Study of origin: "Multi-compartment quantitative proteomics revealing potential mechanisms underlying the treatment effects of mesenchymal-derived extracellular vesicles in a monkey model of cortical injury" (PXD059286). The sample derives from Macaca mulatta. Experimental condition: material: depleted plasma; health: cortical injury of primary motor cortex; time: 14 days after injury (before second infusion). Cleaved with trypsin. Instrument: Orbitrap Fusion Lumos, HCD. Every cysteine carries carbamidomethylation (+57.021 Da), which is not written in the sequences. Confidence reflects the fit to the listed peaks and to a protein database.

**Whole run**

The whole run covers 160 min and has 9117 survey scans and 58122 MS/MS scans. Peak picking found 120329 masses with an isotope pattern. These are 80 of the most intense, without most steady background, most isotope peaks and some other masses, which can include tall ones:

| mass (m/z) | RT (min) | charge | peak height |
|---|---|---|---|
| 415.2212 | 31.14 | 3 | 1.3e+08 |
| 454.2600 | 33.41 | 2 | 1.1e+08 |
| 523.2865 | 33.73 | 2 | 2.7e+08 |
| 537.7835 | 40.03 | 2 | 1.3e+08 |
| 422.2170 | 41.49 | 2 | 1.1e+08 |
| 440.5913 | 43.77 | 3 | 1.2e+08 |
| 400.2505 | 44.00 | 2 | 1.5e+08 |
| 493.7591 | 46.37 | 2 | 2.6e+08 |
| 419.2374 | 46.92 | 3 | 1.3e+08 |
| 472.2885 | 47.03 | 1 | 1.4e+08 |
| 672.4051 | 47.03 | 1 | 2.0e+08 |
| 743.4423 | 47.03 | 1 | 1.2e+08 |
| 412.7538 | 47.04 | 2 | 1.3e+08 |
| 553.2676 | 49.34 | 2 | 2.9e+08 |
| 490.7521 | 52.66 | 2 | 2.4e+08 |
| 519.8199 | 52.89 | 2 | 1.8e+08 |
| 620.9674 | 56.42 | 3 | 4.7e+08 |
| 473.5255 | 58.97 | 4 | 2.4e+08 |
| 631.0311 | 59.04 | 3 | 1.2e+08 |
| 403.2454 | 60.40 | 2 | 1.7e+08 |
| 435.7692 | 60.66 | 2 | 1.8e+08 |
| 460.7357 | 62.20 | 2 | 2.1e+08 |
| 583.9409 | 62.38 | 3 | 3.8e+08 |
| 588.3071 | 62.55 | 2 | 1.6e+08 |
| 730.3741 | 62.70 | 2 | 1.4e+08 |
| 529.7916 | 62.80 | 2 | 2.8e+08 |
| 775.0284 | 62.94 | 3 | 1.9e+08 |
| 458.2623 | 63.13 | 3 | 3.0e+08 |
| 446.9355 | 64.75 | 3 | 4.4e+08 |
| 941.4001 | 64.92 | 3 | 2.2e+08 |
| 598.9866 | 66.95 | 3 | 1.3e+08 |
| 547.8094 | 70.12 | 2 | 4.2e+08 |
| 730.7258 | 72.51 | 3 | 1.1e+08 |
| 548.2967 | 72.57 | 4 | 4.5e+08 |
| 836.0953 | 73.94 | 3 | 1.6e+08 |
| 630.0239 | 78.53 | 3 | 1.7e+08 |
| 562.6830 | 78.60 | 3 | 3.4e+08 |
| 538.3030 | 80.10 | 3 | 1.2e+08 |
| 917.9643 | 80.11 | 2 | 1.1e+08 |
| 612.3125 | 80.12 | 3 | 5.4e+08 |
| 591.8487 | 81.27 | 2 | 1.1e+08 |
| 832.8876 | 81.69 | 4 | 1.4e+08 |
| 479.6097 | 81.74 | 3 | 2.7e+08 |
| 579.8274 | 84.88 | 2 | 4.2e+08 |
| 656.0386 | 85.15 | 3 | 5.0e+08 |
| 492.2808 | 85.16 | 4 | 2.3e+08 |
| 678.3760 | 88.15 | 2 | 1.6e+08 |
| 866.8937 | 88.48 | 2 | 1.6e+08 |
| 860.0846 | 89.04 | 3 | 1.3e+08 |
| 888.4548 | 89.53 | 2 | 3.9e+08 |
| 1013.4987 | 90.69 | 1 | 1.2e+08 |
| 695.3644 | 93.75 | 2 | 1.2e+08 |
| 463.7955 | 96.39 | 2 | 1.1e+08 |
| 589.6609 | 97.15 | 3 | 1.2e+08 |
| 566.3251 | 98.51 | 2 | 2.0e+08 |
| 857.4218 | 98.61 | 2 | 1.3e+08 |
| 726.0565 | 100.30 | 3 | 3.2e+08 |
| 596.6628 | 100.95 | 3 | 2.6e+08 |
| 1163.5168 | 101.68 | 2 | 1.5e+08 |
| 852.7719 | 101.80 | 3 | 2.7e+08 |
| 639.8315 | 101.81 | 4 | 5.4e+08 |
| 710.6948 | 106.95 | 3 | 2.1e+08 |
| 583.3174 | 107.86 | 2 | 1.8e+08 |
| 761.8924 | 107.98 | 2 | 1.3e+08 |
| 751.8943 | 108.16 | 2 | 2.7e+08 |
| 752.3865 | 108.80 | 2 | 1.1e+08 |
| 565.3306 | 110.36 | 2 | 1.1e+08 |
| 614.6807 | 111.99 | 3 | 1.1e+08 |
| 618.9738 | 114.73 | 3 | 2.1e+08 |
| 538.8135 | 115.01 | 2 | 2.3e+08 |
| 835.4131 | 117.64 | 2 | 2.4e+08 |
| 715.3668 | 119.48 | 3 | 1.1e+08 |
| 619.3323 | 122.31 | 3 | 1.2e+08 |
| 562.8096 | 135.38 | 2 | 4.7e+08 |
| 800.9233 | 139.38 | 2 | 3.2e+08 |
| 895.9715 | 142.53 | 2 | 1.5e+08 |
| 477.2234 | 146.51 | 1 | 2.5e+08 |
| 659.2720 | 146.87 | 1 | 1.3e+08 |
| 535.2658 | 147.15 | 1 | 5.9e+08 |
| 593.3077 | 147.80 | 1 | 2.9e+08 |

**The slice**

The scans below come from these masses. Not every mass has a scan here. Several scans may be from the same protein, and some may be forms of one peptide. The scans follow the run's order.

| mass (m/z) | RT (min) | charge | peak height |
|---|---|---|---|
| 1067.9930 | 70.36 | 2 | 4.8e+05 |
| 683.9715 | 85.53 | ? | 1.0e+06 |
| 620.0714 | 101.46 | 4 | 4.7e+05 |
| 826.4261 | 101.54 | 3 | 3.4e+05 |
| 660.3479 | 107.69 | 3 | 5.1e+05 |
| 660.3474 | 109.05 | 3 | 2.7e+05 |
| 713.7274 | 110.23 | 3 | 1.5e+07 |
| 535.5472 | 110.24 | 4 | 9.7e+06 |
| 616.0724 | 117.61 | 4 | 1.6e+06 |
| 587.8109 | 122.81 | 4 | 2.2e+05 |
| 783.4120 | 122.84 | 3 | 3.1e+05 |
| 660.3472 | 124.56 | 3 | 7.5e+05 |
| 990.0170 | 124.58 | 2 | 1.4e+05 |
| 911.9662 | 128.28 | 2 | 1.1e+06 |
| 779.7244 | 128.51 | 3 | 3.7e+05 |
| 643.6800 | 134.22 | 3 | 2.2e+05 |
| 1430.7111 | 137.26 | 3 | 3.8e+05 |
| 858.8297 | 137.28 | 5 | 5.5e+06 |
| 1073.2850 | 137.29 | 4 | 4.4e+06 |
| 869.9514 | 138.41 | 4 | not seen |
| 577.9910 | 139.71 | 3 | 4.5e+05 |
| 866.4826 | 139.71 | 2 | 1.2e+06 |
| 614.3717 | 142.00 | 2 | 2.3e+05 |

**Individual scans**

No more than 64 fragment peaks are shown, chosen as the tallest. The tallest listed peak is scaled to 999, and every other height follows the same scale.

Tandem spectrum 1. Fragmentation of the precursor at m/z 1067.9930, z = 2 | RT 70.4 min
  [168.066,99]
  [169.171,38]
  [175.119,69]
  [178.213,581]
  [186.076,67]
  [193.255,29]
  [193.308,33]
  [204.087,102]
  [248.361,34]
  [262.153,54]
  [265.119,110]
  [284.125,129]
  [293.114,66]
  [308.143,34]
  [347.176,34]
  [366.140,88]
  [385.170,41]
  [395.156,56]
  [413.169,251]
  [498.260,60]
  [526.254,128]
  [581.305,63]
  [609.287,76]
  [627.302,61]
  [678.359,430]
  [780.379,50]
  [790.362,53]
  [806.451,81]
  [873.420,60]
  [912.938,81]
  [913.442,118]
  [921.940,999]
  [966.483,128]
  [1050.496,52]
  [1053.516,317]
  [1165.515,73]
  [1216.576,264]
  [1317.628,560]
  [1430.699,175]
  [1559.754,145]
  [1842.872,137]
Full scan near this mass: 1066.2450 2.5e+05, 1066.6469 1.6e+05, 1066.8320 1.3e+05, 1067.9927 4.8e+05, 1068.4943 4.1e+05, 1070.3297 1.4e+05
Peak labels:
m/z 175.119: y1
m/z 262.153: y2
m/z 265.119: a2
m/z 284.125: EPG internal
m/z 293.114: b2
m/z 413.169: EPGE internal
m/z 526.254: PGEEI internal
m/z 581.305: y5
m/z 627.302: PGEEIT internal
m/z 678.359: y6
m/z 780.379: y13^2
m/z 806.451: y7
m/z 873.420: y15^2
m/z 912.938: y16-H2O^2
m/z 913.442: y16-H2O^2 iso1
m/z 921.940: y16^2
m/z 966.483: y8
m/z 1053.516: y9
m/z 1216.576: y10
m/z 1317.628: y11
m/z 1430.699: y12
m/z 1559.754: y13
m/z 1842.872: y16
Sequence: YEPGEEITYSCKPGYVSR (confident)
Protein: Beta-2-glycoprotein 1 (EGK_08894, G7NJA8)

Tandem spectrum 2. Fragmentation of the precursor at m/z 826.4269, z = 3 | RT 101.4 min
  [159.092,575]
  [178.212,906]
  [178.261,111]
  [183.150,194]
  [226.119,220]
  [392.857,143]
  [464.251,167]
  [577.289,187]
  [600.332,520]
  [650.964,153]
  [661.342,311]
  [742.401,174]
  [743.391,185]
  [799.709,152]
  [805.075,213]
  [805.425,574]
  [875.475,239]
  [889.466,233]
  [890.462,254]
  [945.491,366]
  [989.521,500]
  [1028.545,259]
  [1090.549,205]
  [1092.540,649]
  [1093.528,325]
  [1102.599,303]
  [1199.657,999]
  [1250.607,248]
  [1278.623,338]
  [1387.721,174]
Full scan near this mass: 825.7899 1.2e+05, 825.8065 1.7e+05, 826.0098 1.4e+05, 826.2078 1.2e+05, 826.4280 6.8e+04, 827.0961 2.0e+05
Peak labels:
m/z 159.092: W immonium
m/z 464.251: b8-H2O^2
m/z 577.289: b4
m/z 600.332: y10^2
m/z 661.342: y5
m/z 875.475: y7
m/z 945.491: b8
m/z 989.521: y8
m/z 1092.540: b9
m/z 1102.599: y9
m/z 1199.657: y10
m/z 1278.623: b10
Sequence: RFICPLTGM(+15.99)WPINTLKCTPR (fairly confident)
Protein: Beta-2-glycoprotein 1 (EGK_08894, G7NJA8)

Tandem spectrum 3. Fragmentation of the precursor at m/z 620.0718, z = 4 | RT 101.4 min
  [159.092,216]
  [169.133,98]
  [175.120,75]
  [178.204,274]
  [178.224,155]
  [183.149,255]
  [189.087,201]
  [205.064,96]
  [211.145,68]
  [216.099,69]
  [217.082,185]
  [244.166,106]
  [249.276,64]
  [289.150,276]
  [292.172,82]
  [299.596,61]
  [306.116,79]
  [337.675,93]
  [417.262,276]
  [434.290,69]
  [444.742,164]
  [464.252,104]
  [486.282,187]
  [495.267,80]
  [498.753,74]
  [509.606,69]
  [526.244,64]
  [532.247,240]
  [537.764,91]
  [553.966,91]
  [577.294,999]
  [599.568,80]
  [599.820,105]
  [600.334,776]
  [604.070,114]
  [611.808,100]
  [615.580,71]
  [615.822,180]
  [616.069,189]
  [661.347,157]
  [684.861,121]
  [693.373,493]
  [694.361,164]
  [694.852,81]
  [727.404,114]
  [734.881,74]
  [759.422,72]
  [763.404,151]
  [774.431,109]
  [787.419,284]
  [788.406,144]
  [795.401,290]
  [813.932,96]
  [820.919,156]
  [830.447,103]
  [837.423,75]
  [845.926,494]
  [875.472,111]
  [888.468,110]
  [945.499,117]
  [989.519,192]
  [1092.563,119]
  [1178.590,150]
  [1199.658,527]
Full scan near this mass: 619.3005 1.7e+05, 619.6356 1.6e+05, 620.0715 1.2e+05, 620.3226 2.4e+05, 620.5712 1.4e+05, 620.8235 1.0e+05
Same neutral mass as scan 2, in a different charge state and at about the same time. Shared peaks include scan 2's b4, b8, y5, y7, y8, y10 and y10^2.
Peak labels:
m/z 159.092: W immonium
m/z 175.120: y1
m/z 183.149: PL-CO internal
m/z 205.064: GM(+15.99) internal
m/z 211.145: PL internal
m/z 216.099: NT internal
m/z 289.150: b4^2
m/z 337.675: b5^2
m/z 417.262: b3
m/z 444.742: b7^2
m/z 464.252: b8-H2O^2
m/z 495.267: y8^2
m/z 537.764: b9-H2O^2
m/z 577.294: b4
m/z 600.334: y10^2
m/z 604.070: prec-CH4SO^4
m/z 615.822: prec-NH3^4
m/z 616.069: prec-NH3^4 iso1
m/z 661.347: y5
m/z 684.861: y11-NH3^2
m/z 693.373: y11^2
m/z 763.404: y13-CH4SO^2
m/z 774.431: y6
m/z 795.401: y13^2
m/z 845.926: y14^2
m/z 875.472: y7
m/z 888.468: b7
m/z 945.499: b8
m/z 989.519: y8
m/z 1199.658: y10
Sequence: RFICPLTGM(+15.99)WPINTLKCTPR (confident)
Protein: Beta-2-glycoprotein 1 (EGK_08894, G7NJA8)

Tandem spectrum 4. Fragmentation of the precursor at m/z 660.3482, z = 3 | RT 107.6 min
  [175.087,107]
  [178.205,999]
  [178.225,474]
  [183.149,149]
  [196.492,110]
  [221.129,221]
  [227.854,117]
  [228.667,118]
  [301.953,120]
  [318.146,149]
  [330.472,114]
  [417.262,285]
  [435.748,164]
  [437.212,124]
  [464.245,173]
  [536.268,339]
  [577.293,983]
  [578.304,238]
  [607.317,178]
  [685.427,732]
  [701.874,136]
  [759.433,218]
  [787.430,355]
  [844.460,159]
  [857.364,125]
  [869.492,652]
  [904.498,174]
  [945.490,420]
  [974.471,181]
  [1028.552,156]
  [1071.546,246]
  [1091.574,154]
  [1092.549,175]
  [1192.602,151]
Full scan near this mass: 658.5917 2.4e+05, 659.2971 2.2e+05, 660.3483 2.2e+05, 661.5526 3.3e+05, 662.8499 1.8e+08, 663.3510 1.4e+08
Peak labels:
m/z 417.262: b3
m/z 464.245: b8-H2O^2
m/z 577.293: b4
m/z 685.427: y6
m/z 701.874: y12^2
m/z 759.433: a6
m/z 787.430: b6
m/z 869.492: y7-H2O
m/z 945.490: b8
m/z 1092.549: b9
m/z 1192.602: y10
Sequence: RFICPLTGM(+15.99)W(+15.99)PINTLK (tentative)
Protein: Beta-2-glycoprotein 1 (EGK_08894, G7NJA8), if the peptide is right

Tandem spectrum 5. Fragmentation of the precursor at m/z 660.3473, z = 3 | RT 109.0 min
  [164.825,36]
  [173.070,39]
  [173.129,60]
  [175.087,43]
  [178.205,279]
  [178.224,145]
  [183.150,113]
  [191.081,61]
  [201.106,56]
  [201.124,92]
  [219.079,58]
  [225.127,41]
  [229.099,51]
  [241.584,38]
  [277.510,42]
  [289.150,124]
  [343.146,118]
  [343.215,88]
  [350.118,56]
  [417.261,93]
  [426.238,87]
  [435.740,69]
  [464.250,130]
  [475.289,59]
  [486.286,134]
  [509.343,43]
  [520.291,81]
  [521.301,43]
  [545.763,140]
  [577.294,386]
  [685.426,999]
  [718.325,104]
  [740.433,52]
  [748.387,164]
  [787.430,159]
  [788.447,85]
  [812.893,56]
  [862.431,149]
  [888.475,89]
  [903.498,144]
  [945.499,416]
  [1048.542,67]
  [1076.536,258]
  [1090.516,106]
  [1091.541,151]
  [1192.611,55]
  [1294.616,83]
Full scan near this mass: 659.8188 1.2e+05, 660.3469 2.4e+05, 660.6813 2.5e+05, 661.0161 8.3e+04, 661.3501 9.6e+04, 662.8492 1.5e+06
Against scan 3, this peptide measures about 498.24 Da lighter. Shared peaks include scan 3's b3, b4, b4^2, b7 and b8.
Peak labels:
m/z 289.150: b4^2
m/z 343.215: y6^2
m/z 350.118: MW(+31.99) internal
m/z 417.261: b3
m/z 426.238: PINT internal
m/z 435.740: b7-H2O^2
m/z 464.250: b8-H2O^2
m/z 475.289: y4
m/z 577.294: b4
m/z 685.426: y6
m/z 718.325: PLTGMW(+31.99) internal
m/z 787.430: b6
m/z 888.475: b7
m/z 903.498: y7
m/z 945.499: b8
m/z 1048.542: a9
m/z 1076.536: b9
m/z 1091.541: y9
m/z 1192.611: y10
m/z 1294.616: b10
Sequence: RFICPLTGMW(+31.99)PINTLK (fairly confident)
Protein: Beta-2-glycoprotein 1 (EGK_08894, G7NJA8)

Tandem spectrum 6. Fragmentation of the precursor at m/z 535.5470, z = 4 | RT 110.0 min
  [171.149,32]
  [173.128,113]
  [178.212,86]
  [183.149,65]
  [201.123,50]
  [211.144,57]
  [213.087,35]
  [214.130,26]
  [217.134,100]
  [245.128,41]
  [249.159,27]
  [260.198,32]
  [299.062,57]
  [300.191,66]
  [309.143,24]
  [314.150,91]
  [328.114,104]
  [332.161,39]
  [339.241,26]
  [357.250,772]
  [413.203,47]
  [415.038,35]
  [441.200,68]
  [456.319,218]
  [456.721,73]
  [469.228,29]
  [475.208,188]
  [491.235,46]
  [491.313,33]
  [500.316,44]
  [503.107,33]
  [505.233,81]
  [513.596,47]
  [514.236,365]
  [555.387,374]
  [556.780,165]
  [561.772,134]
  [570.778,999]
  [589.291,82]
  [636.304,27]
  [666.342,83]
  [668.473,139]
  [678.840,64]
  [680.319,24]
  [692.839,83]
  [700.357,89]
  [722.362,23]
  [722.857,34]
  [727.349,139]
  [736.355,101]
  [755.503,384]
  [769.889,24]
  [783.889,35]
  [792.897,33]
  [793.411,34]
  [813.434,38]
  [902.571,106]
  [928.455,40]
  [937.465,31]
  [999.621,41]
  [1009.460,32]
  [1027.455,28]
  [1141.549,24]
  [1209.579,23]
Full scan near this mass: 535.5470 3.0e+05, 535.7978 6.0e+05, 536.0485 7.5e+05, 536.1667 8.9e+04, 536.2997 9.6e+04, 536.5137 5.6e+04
Peak labels:
m/z 173.128: SI-CO internal
m/z 183.149: LP-CO internal
m/z 201.123: SI internal
m/z 211.144: LP internal
m/z 213.087: PD internal
m/z 214.130: b2
m/z 217.134: PF-CO internal
m/z 245.128: PF internal
m/z 260.198: y2
m/z 300.191: SIV internal
m/z 314.150: PFS-H2O internal
m/z 328.114: PDD internal
m/z 332.161: PFS internal
m/z 339.241: y3-H2O
m/z 357.250: y3
m/z 413.203: b11^3
m/z 441.200: PDDL internal
m/z 456.319: y4
m/z 456.721: b8^2
m/z 475.208: b4
m/z 491.235: b13^3
m/z 491.313: y9-H2O^2
m/z 500.316: y9^2
m/z 505.233: b9-H2O^2
m/z 514.236: b9^2
m/z 555.387: y5
m/z 561.772: b10-H2O^2
m/z 570.778: b10^2
m/z 666.342: PKPDDL internal
m/z 668.473: y6
m/z 692.839: b12^2
m/z 700.357: b6
m/z 727.349: b13-H2O^2
m/z 736.355: b13^2
m/z 755.503: y7
m/z 783.889: b14-H2O^2
m/z 792.897: b14^2
m/z 902.571: y8
m/z 999.621: y9
m/z 1009.460: b9-H2O
m/z 1027.455: b9
Sequence: GRTCPKPDDLPFSIVVPLK (confident)
Protein: Beta-2-glycoprotein 1 (EGK_08894, G7NJA8)

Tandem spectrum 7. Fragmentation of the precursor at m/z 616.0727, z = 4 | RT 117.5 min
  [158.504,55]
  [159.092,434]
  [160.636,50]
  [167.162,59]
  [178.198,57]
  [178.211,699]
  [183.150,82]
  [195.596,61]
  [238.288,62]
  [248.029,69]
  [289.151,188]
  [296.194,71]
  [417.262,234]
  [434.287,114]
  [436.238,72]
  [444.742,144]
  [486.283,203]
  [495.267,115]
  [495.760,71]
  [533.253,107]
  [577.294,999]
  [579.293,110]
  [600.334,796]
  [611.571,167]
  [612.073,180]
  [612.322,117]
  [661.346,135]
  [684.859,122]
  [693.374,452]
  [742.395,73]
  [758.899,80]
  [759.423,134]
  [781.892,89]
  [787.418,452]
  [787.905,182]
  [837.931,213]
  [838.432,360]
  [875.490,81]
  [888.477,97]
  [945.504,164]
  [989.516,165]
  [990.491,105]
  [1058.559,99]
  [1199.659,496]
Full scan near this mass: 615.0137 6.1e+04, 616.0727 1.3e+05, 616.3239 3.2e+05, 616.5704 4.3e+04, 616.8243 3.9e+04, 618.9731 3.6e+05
Relative to scan 3, this peptide measures about 16.00 Da lighter. Shared peaks include scan 3's b8, y5, y7, y8, y8^2, y10, y10^2 and y11^2. Moved by the same mass, divided by the ion's charge: that scan's y14^2 to 837.931.
Peak labels:
m/z 159.092: W immonium
m/z 289.151: b4^2
m/z 417.262: b3
m/z 444.742: b7^2
m/z 495.267: y8^2
m/z 533.253: y4
m/z 577.294: b4
m/z 600.334: y10^2
m/z 611.571: prec-H2O^4
m/z 661.346: y5
m/z 684.859: y11-NH3^2
m/z 693.374: y11^2
m/z 758.899: y12^2
m/z 837.931: y14^2
m/z 838.432: y14^2 iso1
m/z 875.490: y7
m/z 888.477: b7
m/z 945.504: b8
m/z 989.516: y8
m/z 1199.659: y10
Sequence: RFICPLTGMWPINTLKCTPR (confident)
Protein: Beta-2-glycoprotein 1 (EGK_08894, G7NJA8)

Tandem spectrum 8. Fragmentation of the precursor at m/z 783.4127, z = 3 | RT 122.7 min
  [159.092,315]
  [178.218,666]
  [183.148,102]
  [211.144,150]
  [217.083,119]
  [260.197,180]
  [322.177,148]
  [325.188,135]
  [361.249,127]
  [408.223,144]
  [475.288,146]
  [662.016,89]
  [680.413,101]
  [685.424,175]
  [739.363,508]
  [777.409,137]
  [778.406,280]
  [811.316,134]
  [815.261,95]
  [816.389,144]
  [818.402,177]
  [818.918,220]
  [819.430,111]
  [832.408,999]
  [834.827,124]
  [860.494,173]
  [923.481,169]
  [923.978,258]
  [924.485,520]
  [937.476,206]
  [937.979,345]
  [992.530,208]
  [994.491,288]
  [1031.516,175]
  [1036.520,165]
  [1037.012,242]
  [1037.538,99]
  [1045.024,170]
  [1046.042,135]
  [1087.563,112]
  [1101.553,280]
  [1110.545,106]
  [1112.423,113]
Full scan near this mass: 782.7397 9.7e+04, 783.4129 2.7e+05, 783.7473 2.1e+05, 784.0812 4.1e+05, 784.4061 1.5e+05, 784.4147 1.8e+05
Peak labels:
m/z 159.092: W immonium
m/z 260.197: y2
m/z 325.188: PIN internal
m/z 361.249: y3
m/z 475.288: y4
m/z 685.424: y6
m/z 739.363: b13^2
m/z 777.409: prec-H2O^3
m/z 832.408: b14^2
m/z 937.476: b16^2
m/z 937.979: b16^2 iso1
m/z 994.491: b17^2
m/z 1036.520: b18-NH3^2
m/z 1045.024: b18^2
m/z 1101.553: b19^2
Sequence: GGMRRFICPLTGMWPINTLK (fairly confident)
Protein: Beta-2-glycoprotein 1 (EGK_08894, G7NJA8)

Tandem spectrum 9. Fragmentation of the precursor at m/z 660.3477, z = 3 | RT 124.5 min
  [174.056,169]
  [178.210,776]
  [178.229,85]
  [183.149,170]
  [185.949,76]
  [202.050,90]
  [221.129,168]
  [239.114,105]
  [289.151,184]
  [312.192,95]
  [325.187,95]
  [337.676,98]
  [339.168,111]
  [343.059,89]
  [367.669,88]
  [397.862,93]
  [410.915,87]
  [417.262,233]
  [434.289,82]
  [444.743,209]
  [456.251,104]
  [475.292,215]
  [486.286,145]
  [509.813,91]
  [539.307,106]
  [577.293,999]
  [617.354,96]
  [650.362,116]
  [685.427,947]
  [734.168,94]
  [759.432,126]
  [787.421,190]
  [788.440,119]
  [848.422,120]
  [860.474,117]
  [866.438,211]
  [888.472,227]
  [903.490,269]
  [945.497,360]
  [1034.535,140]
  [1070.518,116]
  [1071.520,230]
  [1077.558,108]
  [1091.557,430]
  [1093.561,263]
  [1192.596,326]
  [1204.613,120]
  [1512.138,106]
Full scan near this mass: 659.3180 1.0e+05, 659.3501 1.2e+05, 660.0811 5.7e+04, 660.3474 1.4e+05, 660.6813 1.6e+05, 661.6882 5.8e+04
Same precursor as scan 5, but 15 min later. Shared peaks include scan 5's b6, b7, b8, y4, y6, y7, y9 and y10.
Peak labels:
m/z 289.151: b4^2
m/z 312.192: PLT internal
m/z 325.187: PIN internal
m/z 337.676: b5^2
m/z 417.262: b3
m/z 444.743: b7^2
m/z 475.292: y4
m/z 577.293: b4
m/z 685.427: y6
m/z 759.432: a6
m/z 787.421: b6
m/z 888.472: b7
m/z 903.490: y7
m/z 945.497: b8
m/z 1034.535: y8
m/z 1091.557: y9
m/z 1192.596: y10
Sequence: RFICPLTGMW(+31.99)PINTLK (fairly confident)
Protein: Beta-2-glycoprotein 1 (EGK_08894, G7NJA8)

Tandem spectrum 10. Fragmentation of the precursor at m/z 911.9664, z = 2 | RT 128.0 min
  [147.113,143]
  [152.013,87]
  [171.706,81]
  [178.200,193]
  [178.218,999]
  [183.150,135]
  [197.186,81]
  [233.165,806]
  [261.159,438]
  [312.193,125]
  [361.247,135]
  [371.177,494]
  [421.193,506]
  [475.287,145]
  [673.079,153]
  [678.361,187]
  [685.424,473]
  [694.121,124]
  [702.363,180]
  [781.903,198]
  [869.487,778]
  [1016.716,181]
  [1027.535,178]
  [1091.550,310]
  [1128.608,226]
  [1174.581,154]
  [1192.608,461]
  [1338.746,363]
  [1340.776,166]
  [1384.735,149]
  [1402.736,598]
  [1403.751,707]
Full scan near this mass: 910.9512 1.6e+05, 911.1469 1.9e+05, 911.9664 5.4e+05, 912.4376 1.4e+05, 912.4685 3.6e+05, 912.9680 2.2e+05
Compared with scan 5, this peptide measures about 156.10 Da lighter. Recurring here: that scan's y4, y6, y9 and y10. Moved by the same mass: that scan's b3 to 261.159 (b2 here), b4 to 421.193 (b3 here).
Peak labels:
m/z 147.113: y1
m/z 233.165: a2
m/z 261.159: b2
m/z 312.193: PLT internal
m/z 361.247: y3
m/z 371.177: ICP internal
m/z 421.193: b3
m/z 475.287: y4
m/z 685.424: y6
m/z 781.903: y13^2
m/z 1091.550: y9
m/z 1174.581: y10-H2O
m/z 1192.608: y10
m/z 1384.735: y12-H2O
m/z 1402.736: y12
m/z 1403.751: y12 iso1
Sequence: FICPLTGMW(+31.99)PINTLK (tentative); FICPLTGM(+31.99)WPINTLK (doubtful)
Protein: Beta-2-glycoprotein 1 (EGK_08894, G7NJA8)

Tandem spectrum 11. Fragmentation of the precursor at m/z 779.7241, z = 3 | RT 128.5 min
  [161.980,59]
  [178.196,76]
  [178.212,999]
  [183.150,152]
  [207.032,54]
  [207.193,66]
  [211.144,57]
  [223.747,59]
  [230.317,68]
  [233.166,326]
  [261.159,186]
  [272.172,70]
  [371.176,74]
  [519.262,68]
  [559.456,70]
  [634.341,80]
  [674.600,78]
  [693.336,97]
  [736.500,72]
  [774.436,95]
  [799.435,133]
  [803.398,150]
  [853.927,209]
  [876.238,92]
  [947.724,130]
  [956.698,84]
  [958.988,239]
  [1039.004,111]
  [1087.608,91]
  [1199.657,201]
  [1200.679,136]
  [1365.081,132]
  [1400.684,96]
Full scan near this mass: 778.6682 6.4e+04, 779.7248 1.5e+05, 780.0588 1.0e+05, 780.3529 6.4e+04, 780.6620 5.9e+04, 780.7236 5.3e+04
Peak labels:
m/z 233.166: a2
m/z 261.159: b2
m/z 272.172: y2
m/z 371.176: ICP internal
m/z 774.436: y6
m/z 803.398: y13^2
m/z 853.927: y14^2
m/z 958.988: y16^2
m/z 1039.004: y17^2
m/z 1199.657: y10
m/z 1400.684: y11-NH3
Sequence: FICPLTGMW(+31.99)PINTLKCTPR (doubtful); FICPLTGM(+31.99)WPINTLKCTPR (doubtful)
Protein: Beta-2-glycoprotein 1 (EGK_08894, G7NJA8), if the peptide is right

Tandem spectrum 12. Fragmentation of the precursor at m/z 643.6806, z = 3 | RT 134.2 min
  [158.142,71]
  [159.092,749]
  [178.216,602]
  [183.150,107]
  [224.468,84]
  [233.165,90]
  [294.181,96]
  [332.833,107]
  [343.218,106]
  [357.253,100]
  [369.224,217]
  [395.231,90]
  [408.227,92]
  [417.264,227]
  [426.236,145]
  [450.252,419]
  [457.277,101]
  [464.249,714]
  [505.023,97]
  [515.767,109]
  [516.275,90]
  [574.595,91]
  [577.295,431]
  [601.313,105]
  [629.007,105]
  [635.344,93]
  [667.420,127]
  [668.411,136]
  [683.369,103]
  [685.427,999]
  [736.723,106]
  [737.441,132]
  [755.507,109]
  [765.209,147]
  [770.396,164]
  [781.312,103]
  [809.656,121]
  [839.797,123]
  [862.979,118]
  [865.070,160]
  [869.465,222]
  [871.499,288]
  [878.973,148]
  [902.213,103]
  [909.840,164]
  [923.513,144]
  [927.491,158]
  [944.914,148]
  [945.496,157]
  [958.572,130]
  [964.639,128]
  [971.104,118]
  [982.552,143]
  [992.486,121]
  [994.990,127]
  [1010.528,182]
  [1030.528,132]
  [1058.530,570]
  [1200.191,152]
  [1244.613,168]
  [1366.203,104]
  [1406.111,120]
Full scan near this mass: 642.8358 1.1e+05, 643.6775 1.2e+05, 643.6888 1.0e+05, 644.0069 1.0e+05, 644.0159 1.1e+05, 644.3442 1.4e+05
Peak labels:
m/z 159.092: W immonium
m/z 294.181: PLT(-18.01) internal
m/z 343.218: y6^2
m/z 417.264: b3
m/z 426.236: PINT internal
m/z 457.277: y4-H2O
m/z 464.249: b8^2
m/z 577.295: b4
m/z 667.420: y6-H2O
m/z 685.427: y6
m/z 871.499: y7
m/z 927.491: b8
m/z 1058.530: b9
m/z 1244.613: b10
Sequence: RFICPLT(-18.01)GMWPINTLK (doubtful)
Protein: Beta-2-glycoprotein 1 (EGK_08894, G7NJA8), if the peptide is right

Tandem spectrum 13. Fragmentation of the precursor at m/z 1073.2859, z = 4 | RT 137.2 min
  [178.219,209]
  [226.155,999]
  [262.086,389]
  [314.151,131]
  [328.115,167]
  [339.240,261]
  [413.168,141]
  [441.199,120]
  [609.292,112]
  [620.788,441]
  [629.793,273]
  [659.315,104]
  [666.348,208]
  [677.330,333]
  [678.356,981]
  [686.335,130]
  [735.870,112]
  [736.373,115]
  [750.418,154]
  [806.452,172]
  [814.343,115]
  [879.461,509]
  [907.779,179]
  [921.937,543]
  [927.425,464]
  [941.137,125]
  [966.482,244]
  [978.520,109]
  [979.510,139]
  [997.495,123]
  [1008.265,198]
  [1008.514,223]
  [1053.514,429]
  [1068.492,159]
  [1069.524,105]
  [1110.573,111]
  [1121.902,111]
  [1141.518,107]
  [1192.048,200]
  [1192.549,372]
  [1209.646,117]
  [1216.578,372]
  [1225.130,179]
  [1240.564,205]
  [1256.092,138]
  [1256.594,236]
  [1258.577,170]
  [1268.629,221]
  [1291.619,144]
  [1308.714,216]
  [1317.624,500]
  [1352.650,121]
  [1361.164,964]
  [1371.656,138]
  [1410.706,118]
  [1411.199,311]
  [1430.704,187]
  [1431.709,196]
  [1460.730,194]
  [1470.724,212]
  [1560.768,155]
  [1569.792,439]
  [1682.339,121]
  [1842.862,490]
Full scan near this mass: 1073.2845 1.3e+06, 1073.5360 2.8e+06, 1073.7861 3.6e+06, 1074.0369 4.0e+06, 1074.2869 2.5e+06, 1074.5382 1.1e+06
Relative to scan 1, this peptide measures about 2155.14 Da heavier. The peaks in common include that scan's y7, y8, y9, y10, y11, y12, y16 and y16^2.
Peak labels:
m/z 226.155: PK internal
m/z 262.086: b2
m/z 328.115: PDD internal
m/z 339.240: PLK internal
m/z 413.168: EPGE internal
m/z 441.199: PDDL internal
m/z 620.788: b11-H2O^2
m/z 629.793: b11^2
m/z 659.315: y11^2
m/z 666.348: PKPDDL internal
m/z 677.330: b12-H2O^2
m/z 678.356: y6
m/z 686.335: b12^2
m/z 735.870: b13^2
m/z 736.373: b13^2 iso1
m/z 750.418: PLKTFY internal
m/z 806.452: y7
m/z 814.343: b7
m/z 907.779: y23^3
m/z 921.937: y16^2
m/z 927.425: b8
m/z 966.482: y8
m/z 1053.514: y9
m/z 1121.902: y29^3
m/z 1141.518: y19^2
m/z 1192.048: y20^2
m/z 1192.549: y20^2 iso1
m/z 1216.578: y10
m/z 1240.564: b11-H2O
m/z 1256.092: y21^2
m/z 1256.594: y21^2 iso1
m/z 1258.577: b11
m/z 1268.629: y33^3
m/z 1317.624: y11
m/z 1352.650: y23-NH3^2
m/z 1361.164: y23^2
m/z 1371.656: b12
m/z 1410.706: y24^2
m/z 1411.199: y24^2 iso1
m/z 1430.704: y12
m/z 1431.709: y12 iso1
m/z 1470.724: b13
m/z 1569.792: b14
m/z 1682.339: y29^2
m/z 1842.862: y16
Sequence: TCPKPDDLPFSIVVPLKTFYEPGEEITYSCKPGYVSR (confident)
Protein: Beta-2-glycoprotein 1 (EGK_08894, G7NJA8)

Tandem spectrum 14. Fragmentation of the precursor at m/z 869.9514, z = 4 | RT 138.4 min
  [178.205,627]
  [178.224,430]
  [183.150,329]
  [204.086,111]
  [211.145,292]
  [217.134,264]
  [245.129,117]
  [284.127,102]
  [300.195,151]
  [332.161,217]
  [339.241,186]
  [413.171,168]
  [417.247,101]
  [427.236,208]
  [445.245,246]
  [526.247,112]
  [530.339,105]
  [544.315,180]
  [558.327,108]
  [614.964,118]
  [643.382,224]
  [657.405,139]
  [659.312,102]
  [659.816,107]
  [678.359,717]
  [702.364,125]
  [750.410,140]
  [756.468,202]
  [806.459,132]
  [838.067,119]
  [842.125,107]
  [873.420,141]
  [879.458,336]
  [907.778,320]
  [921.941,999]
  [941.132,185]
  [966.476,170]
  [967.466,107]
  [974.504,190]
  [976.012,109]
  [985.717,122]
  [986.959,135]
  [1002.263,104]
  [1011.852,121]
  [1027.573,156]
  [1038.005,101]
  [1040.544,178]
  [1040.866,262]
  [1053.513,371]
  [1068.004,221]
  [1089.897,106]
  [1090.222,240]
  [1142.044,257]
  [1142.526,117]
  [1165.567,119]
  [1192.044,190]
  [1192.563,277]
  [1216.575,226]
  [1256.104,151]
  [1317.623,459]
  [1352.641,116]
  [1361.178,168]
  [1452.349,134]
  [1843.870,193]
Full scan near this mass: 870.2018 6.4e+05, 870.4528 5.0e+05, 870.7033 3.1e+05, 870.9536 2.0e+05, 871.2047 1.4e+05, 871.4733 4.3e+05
Compared with scan 13, the neutral mass is about 813.34 Da lighter. Shared peaks include scan 13's y10, y11, y11^2, y16^2, y20^2, y21^2, y23^2 and y23^3. Shifted by that mass: scan 13's b11 to 445.245 (b4 here), b12 to 558.327 (b5 here), b14 to 756.468 (b7 here).
Peak labels:
m/z 183.150: a2
m/z 211.145: b2
m/z 245.129: y2-NH3
m/z 284.127: EPG internal
m/z 300.195: SIV internal
m/z 332.161: PFS internal
m/z 339.241: PLK internal
m/z 427.236: b4-H2O
m/z 445.245: b4
m/z 530.339: a5
m/z 544.315: PFSIV internal
m/z 558.327: b5
m/z 614.964: y16^3
m/z 643.382: PFSIVV internal
m/z 657.405: b6
m/z 659.312: y11^2
m/z 659.816: y11^2 iso1
m/z 678.359: y6
m/z 756.468: b7
m/z 806.459: y7
m/z 873.420: y15^2
m/z 907.778: y23^3
m/z 921.941: y16^2
m/z 966.476: y8
m/z 1040.544: y27^3
m/z 1053.513: y9
m/z 1068.004: y18^2
m/z 1192.044: y20^2
m/z 1216.575: y10
m/z 1256.104: y21^2
m/z 1317.623: y11
m/z 1352.641: y23-NH3^2
m/z 1361.178: y23^2
Sequence: LPFSIVVPLKTFYEPGEEITYSCKPGYVSR (confident)
Protein: Beta-2-glycoprotein 1 (EGK_08894, G7NJA8)

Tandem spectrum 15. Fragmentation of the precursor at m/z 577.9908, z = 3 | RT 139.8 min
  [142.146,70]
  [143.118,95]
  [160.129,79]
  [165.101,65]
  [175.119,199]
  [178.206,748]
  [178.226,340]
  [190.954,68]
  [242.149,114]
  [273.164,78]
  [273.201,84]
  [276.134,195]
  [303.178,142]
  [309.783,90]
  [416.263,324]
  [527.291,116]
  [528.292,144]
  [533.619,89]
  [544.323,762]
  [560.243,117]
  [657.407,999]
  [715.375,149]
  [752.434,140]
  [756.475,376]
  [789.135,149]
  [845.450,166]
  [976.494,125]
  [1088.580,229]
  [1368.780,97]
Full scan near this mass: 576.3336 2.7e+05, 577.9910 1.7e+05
Peak labels:
m/z 143.118: a2
m/z 175.119: y1
m/z 242.149: LQ internal
m/z 276.134: FQ internal
m/z 303.178: y2
m/z 416.263: y3
m/z 544.323: y4
m/z 657.407: y5
m/z 756.475: y6
m/z 845.450: b9
m/z 976.494: b10
m/z 1088.580: y10
Sequence: GLFQVVSGGMVLQLQR (confident)
Protein: Complement C1q subcomponent subunit A (ADIC, A0A3B0INW9)

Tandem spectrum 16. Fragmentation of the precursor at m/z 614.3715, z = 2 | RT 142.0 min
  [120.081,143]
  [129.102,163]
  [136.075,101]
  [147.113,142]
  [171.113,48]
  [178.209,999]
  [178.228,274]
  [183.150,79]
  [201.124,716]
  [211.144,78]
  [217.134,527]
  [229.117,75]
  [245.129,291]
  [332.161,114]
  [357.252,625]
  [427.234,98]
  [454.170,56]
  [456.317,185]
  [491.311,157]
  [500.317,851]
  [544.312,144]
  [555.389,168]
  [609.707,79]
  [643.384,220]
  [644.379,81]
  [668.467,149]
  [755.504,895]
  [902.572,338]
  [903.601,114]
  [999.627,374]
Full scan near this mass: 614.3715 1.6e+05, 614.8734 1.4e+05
Compared with scan 6, this peptide measures about 911.43 Da lighter. The peaks in common include scan 6's y3, y4, y5, y6, y7, y8, y9 and y9^2.
Peak labels:
m/z 120.081: F immonium
m/z 129.102: y1-H2O
m/z 147.113: y1
m/z 183.150: LP-CO internal
m/z 201.124: a2
m/z 211.144: LP internal
m/z 217.134: PF-CO internal
m/z 229.117: b2
m/z 245.129: PF internal
m/z 332.161: PFS internal
m/z 357.252: y3
m/z 456.317: y4
m/z 491.311: y9-H2O^2
m/z 500.317: y9^2
m/z 544.312: PFSIV internal
m/z 555.389: y5
m/z 643.384: PFSIVV internal
m/z 668.467: y6
m/z 755.504: y7
m/z 902.572: y8
m/z 999.627: y9
Sequence: DLPFSIVVPLK (confident)
Protein: Beta-2-glycoprotein 1 (EGK_08894, G7NJA8)

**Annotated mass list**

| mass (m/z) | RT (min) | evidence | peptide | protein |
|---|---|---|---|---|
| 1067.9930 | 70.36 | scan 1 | YEPGEEITYSCKPGYVSR | Beta-2-glycoprotein 1 (G7NJA8) |
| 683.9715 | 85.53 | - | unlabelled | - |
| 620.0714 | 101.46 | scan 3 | RFICPLTGM(+15.99)WPINTLKCTPR | Beta-2-glycoprotein 1 (G7NJA8) |
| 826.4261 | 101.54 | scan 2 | RFICPLTGM(+15.99)WPINTLKCTPR | Beta-2-glycoprotein 1 (G7NJA8) |
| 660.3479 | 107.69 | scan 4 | RFICPLTGM(+15.99)W(+15.99)PINTLK (only a guess) | Beta-2-glycoprotein 1 (G7NJA8), if the peptide is right |
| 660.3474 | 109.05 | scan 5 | RFICPLTGMW(+31.99)PINTLK | Beta-2-glycoprotein 1 (G7NJA8) |
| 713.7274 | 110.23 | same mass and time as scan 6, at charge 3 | GRTCPKPDDLPFSIVVPLK | Beta-2-glycoprotein 1 (G7NJA8) |
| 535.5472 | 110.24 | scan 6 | GRTCPKPDDLPFSIVVPLK | Beta-2-glycoprotein 1 (G7NJA8) |
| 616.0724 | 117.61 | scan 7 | RFICPLTGMWPINTLKCTPR | Beta-2-glycoprotein 1 (G7NJA8) |
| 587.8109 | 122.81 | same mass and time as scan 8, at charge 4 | GGMRRFICPLTGMWPINTLK | Beta-2-glycoprotein 1 (G7NJA8) |
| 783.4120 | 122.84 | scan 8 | GGMRRFICPLTGMWPINTLK | Beta-2-glycoprotein 1 (G7NJA8) |
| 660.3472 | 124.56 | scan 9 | RFICPLTGMW(+31.99)PINTLK | Beta-2-glycoprotein 1 (G7NJA8) |
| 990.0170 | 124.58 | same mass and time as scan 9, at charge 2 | RFICPLTGMW(+31.99)PINTLK | Beta-2-glycoprotein 1 (G7NJA8) |
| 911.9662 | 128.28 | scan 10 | FICPLTGMW(+31.99)PINTLK (site uncertain) | Beta-2-glycoprotein 1 (G7NJA8) |
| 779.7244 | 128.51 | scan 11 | FICPLTGMW(+31.99)PINTLKCTPR (only a guess) | Beta-2-glycoprotein 1 (G7NJA8), if the peptide is right |
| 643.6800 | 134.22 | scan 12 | RFICPLT(-18.01)GMWPINTLK (only a guess) | Beta-2-glycoprotein 1 (G7NJA8), if the peptide is right |
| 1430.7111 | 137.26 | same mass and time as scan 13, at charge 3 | TCPKPDDLPFSIVVPLKTFYEPGEEITYSCKPGYVSR | Beta-2-glycoprotein 1 (G7NJA8) |
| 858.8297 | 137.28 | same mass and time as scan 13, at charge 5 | TCPKPDDLPFSIVVPLKTFYEPGEEITYSCKPGYVSR | Beta-2-glycoprotein 1 (G7NJA8) |
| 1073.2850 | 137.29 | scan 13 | TCPKPDDLPFSIVVPLKTFYEPGEEITYSCKPGYVSR | Beta-2-glycoprotein 1 (G7NJA8) |
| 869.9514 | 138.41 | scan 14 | LPFSIVVPLKTFYEPGEEITYSCKPGYVSR | Beta-2-glycoprotein 1 (G7NJA8) |
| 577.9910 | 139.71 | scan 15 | GLFQVVSGGMVLQLQR | ADIC |
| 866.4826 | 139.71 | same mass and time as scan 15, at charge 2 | GLFQVVSGGMVLQLQR | ADIC |
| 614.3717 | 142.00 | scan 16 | DLPFSIVVPLK | Beta-2-glycoprotein 1 (G7NJA8) |

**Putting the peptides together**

- Scans 1, 2, 3, 5, 6, 7, 8, 9, 10, 13, 14 and 16: 9 peptides of Beta-2-glycoprotein 1 (EGK_08894, G7NJA8). These scans cover residues 20-82 of its 345 residues. Scans 4, 11 and 12 may belong here too.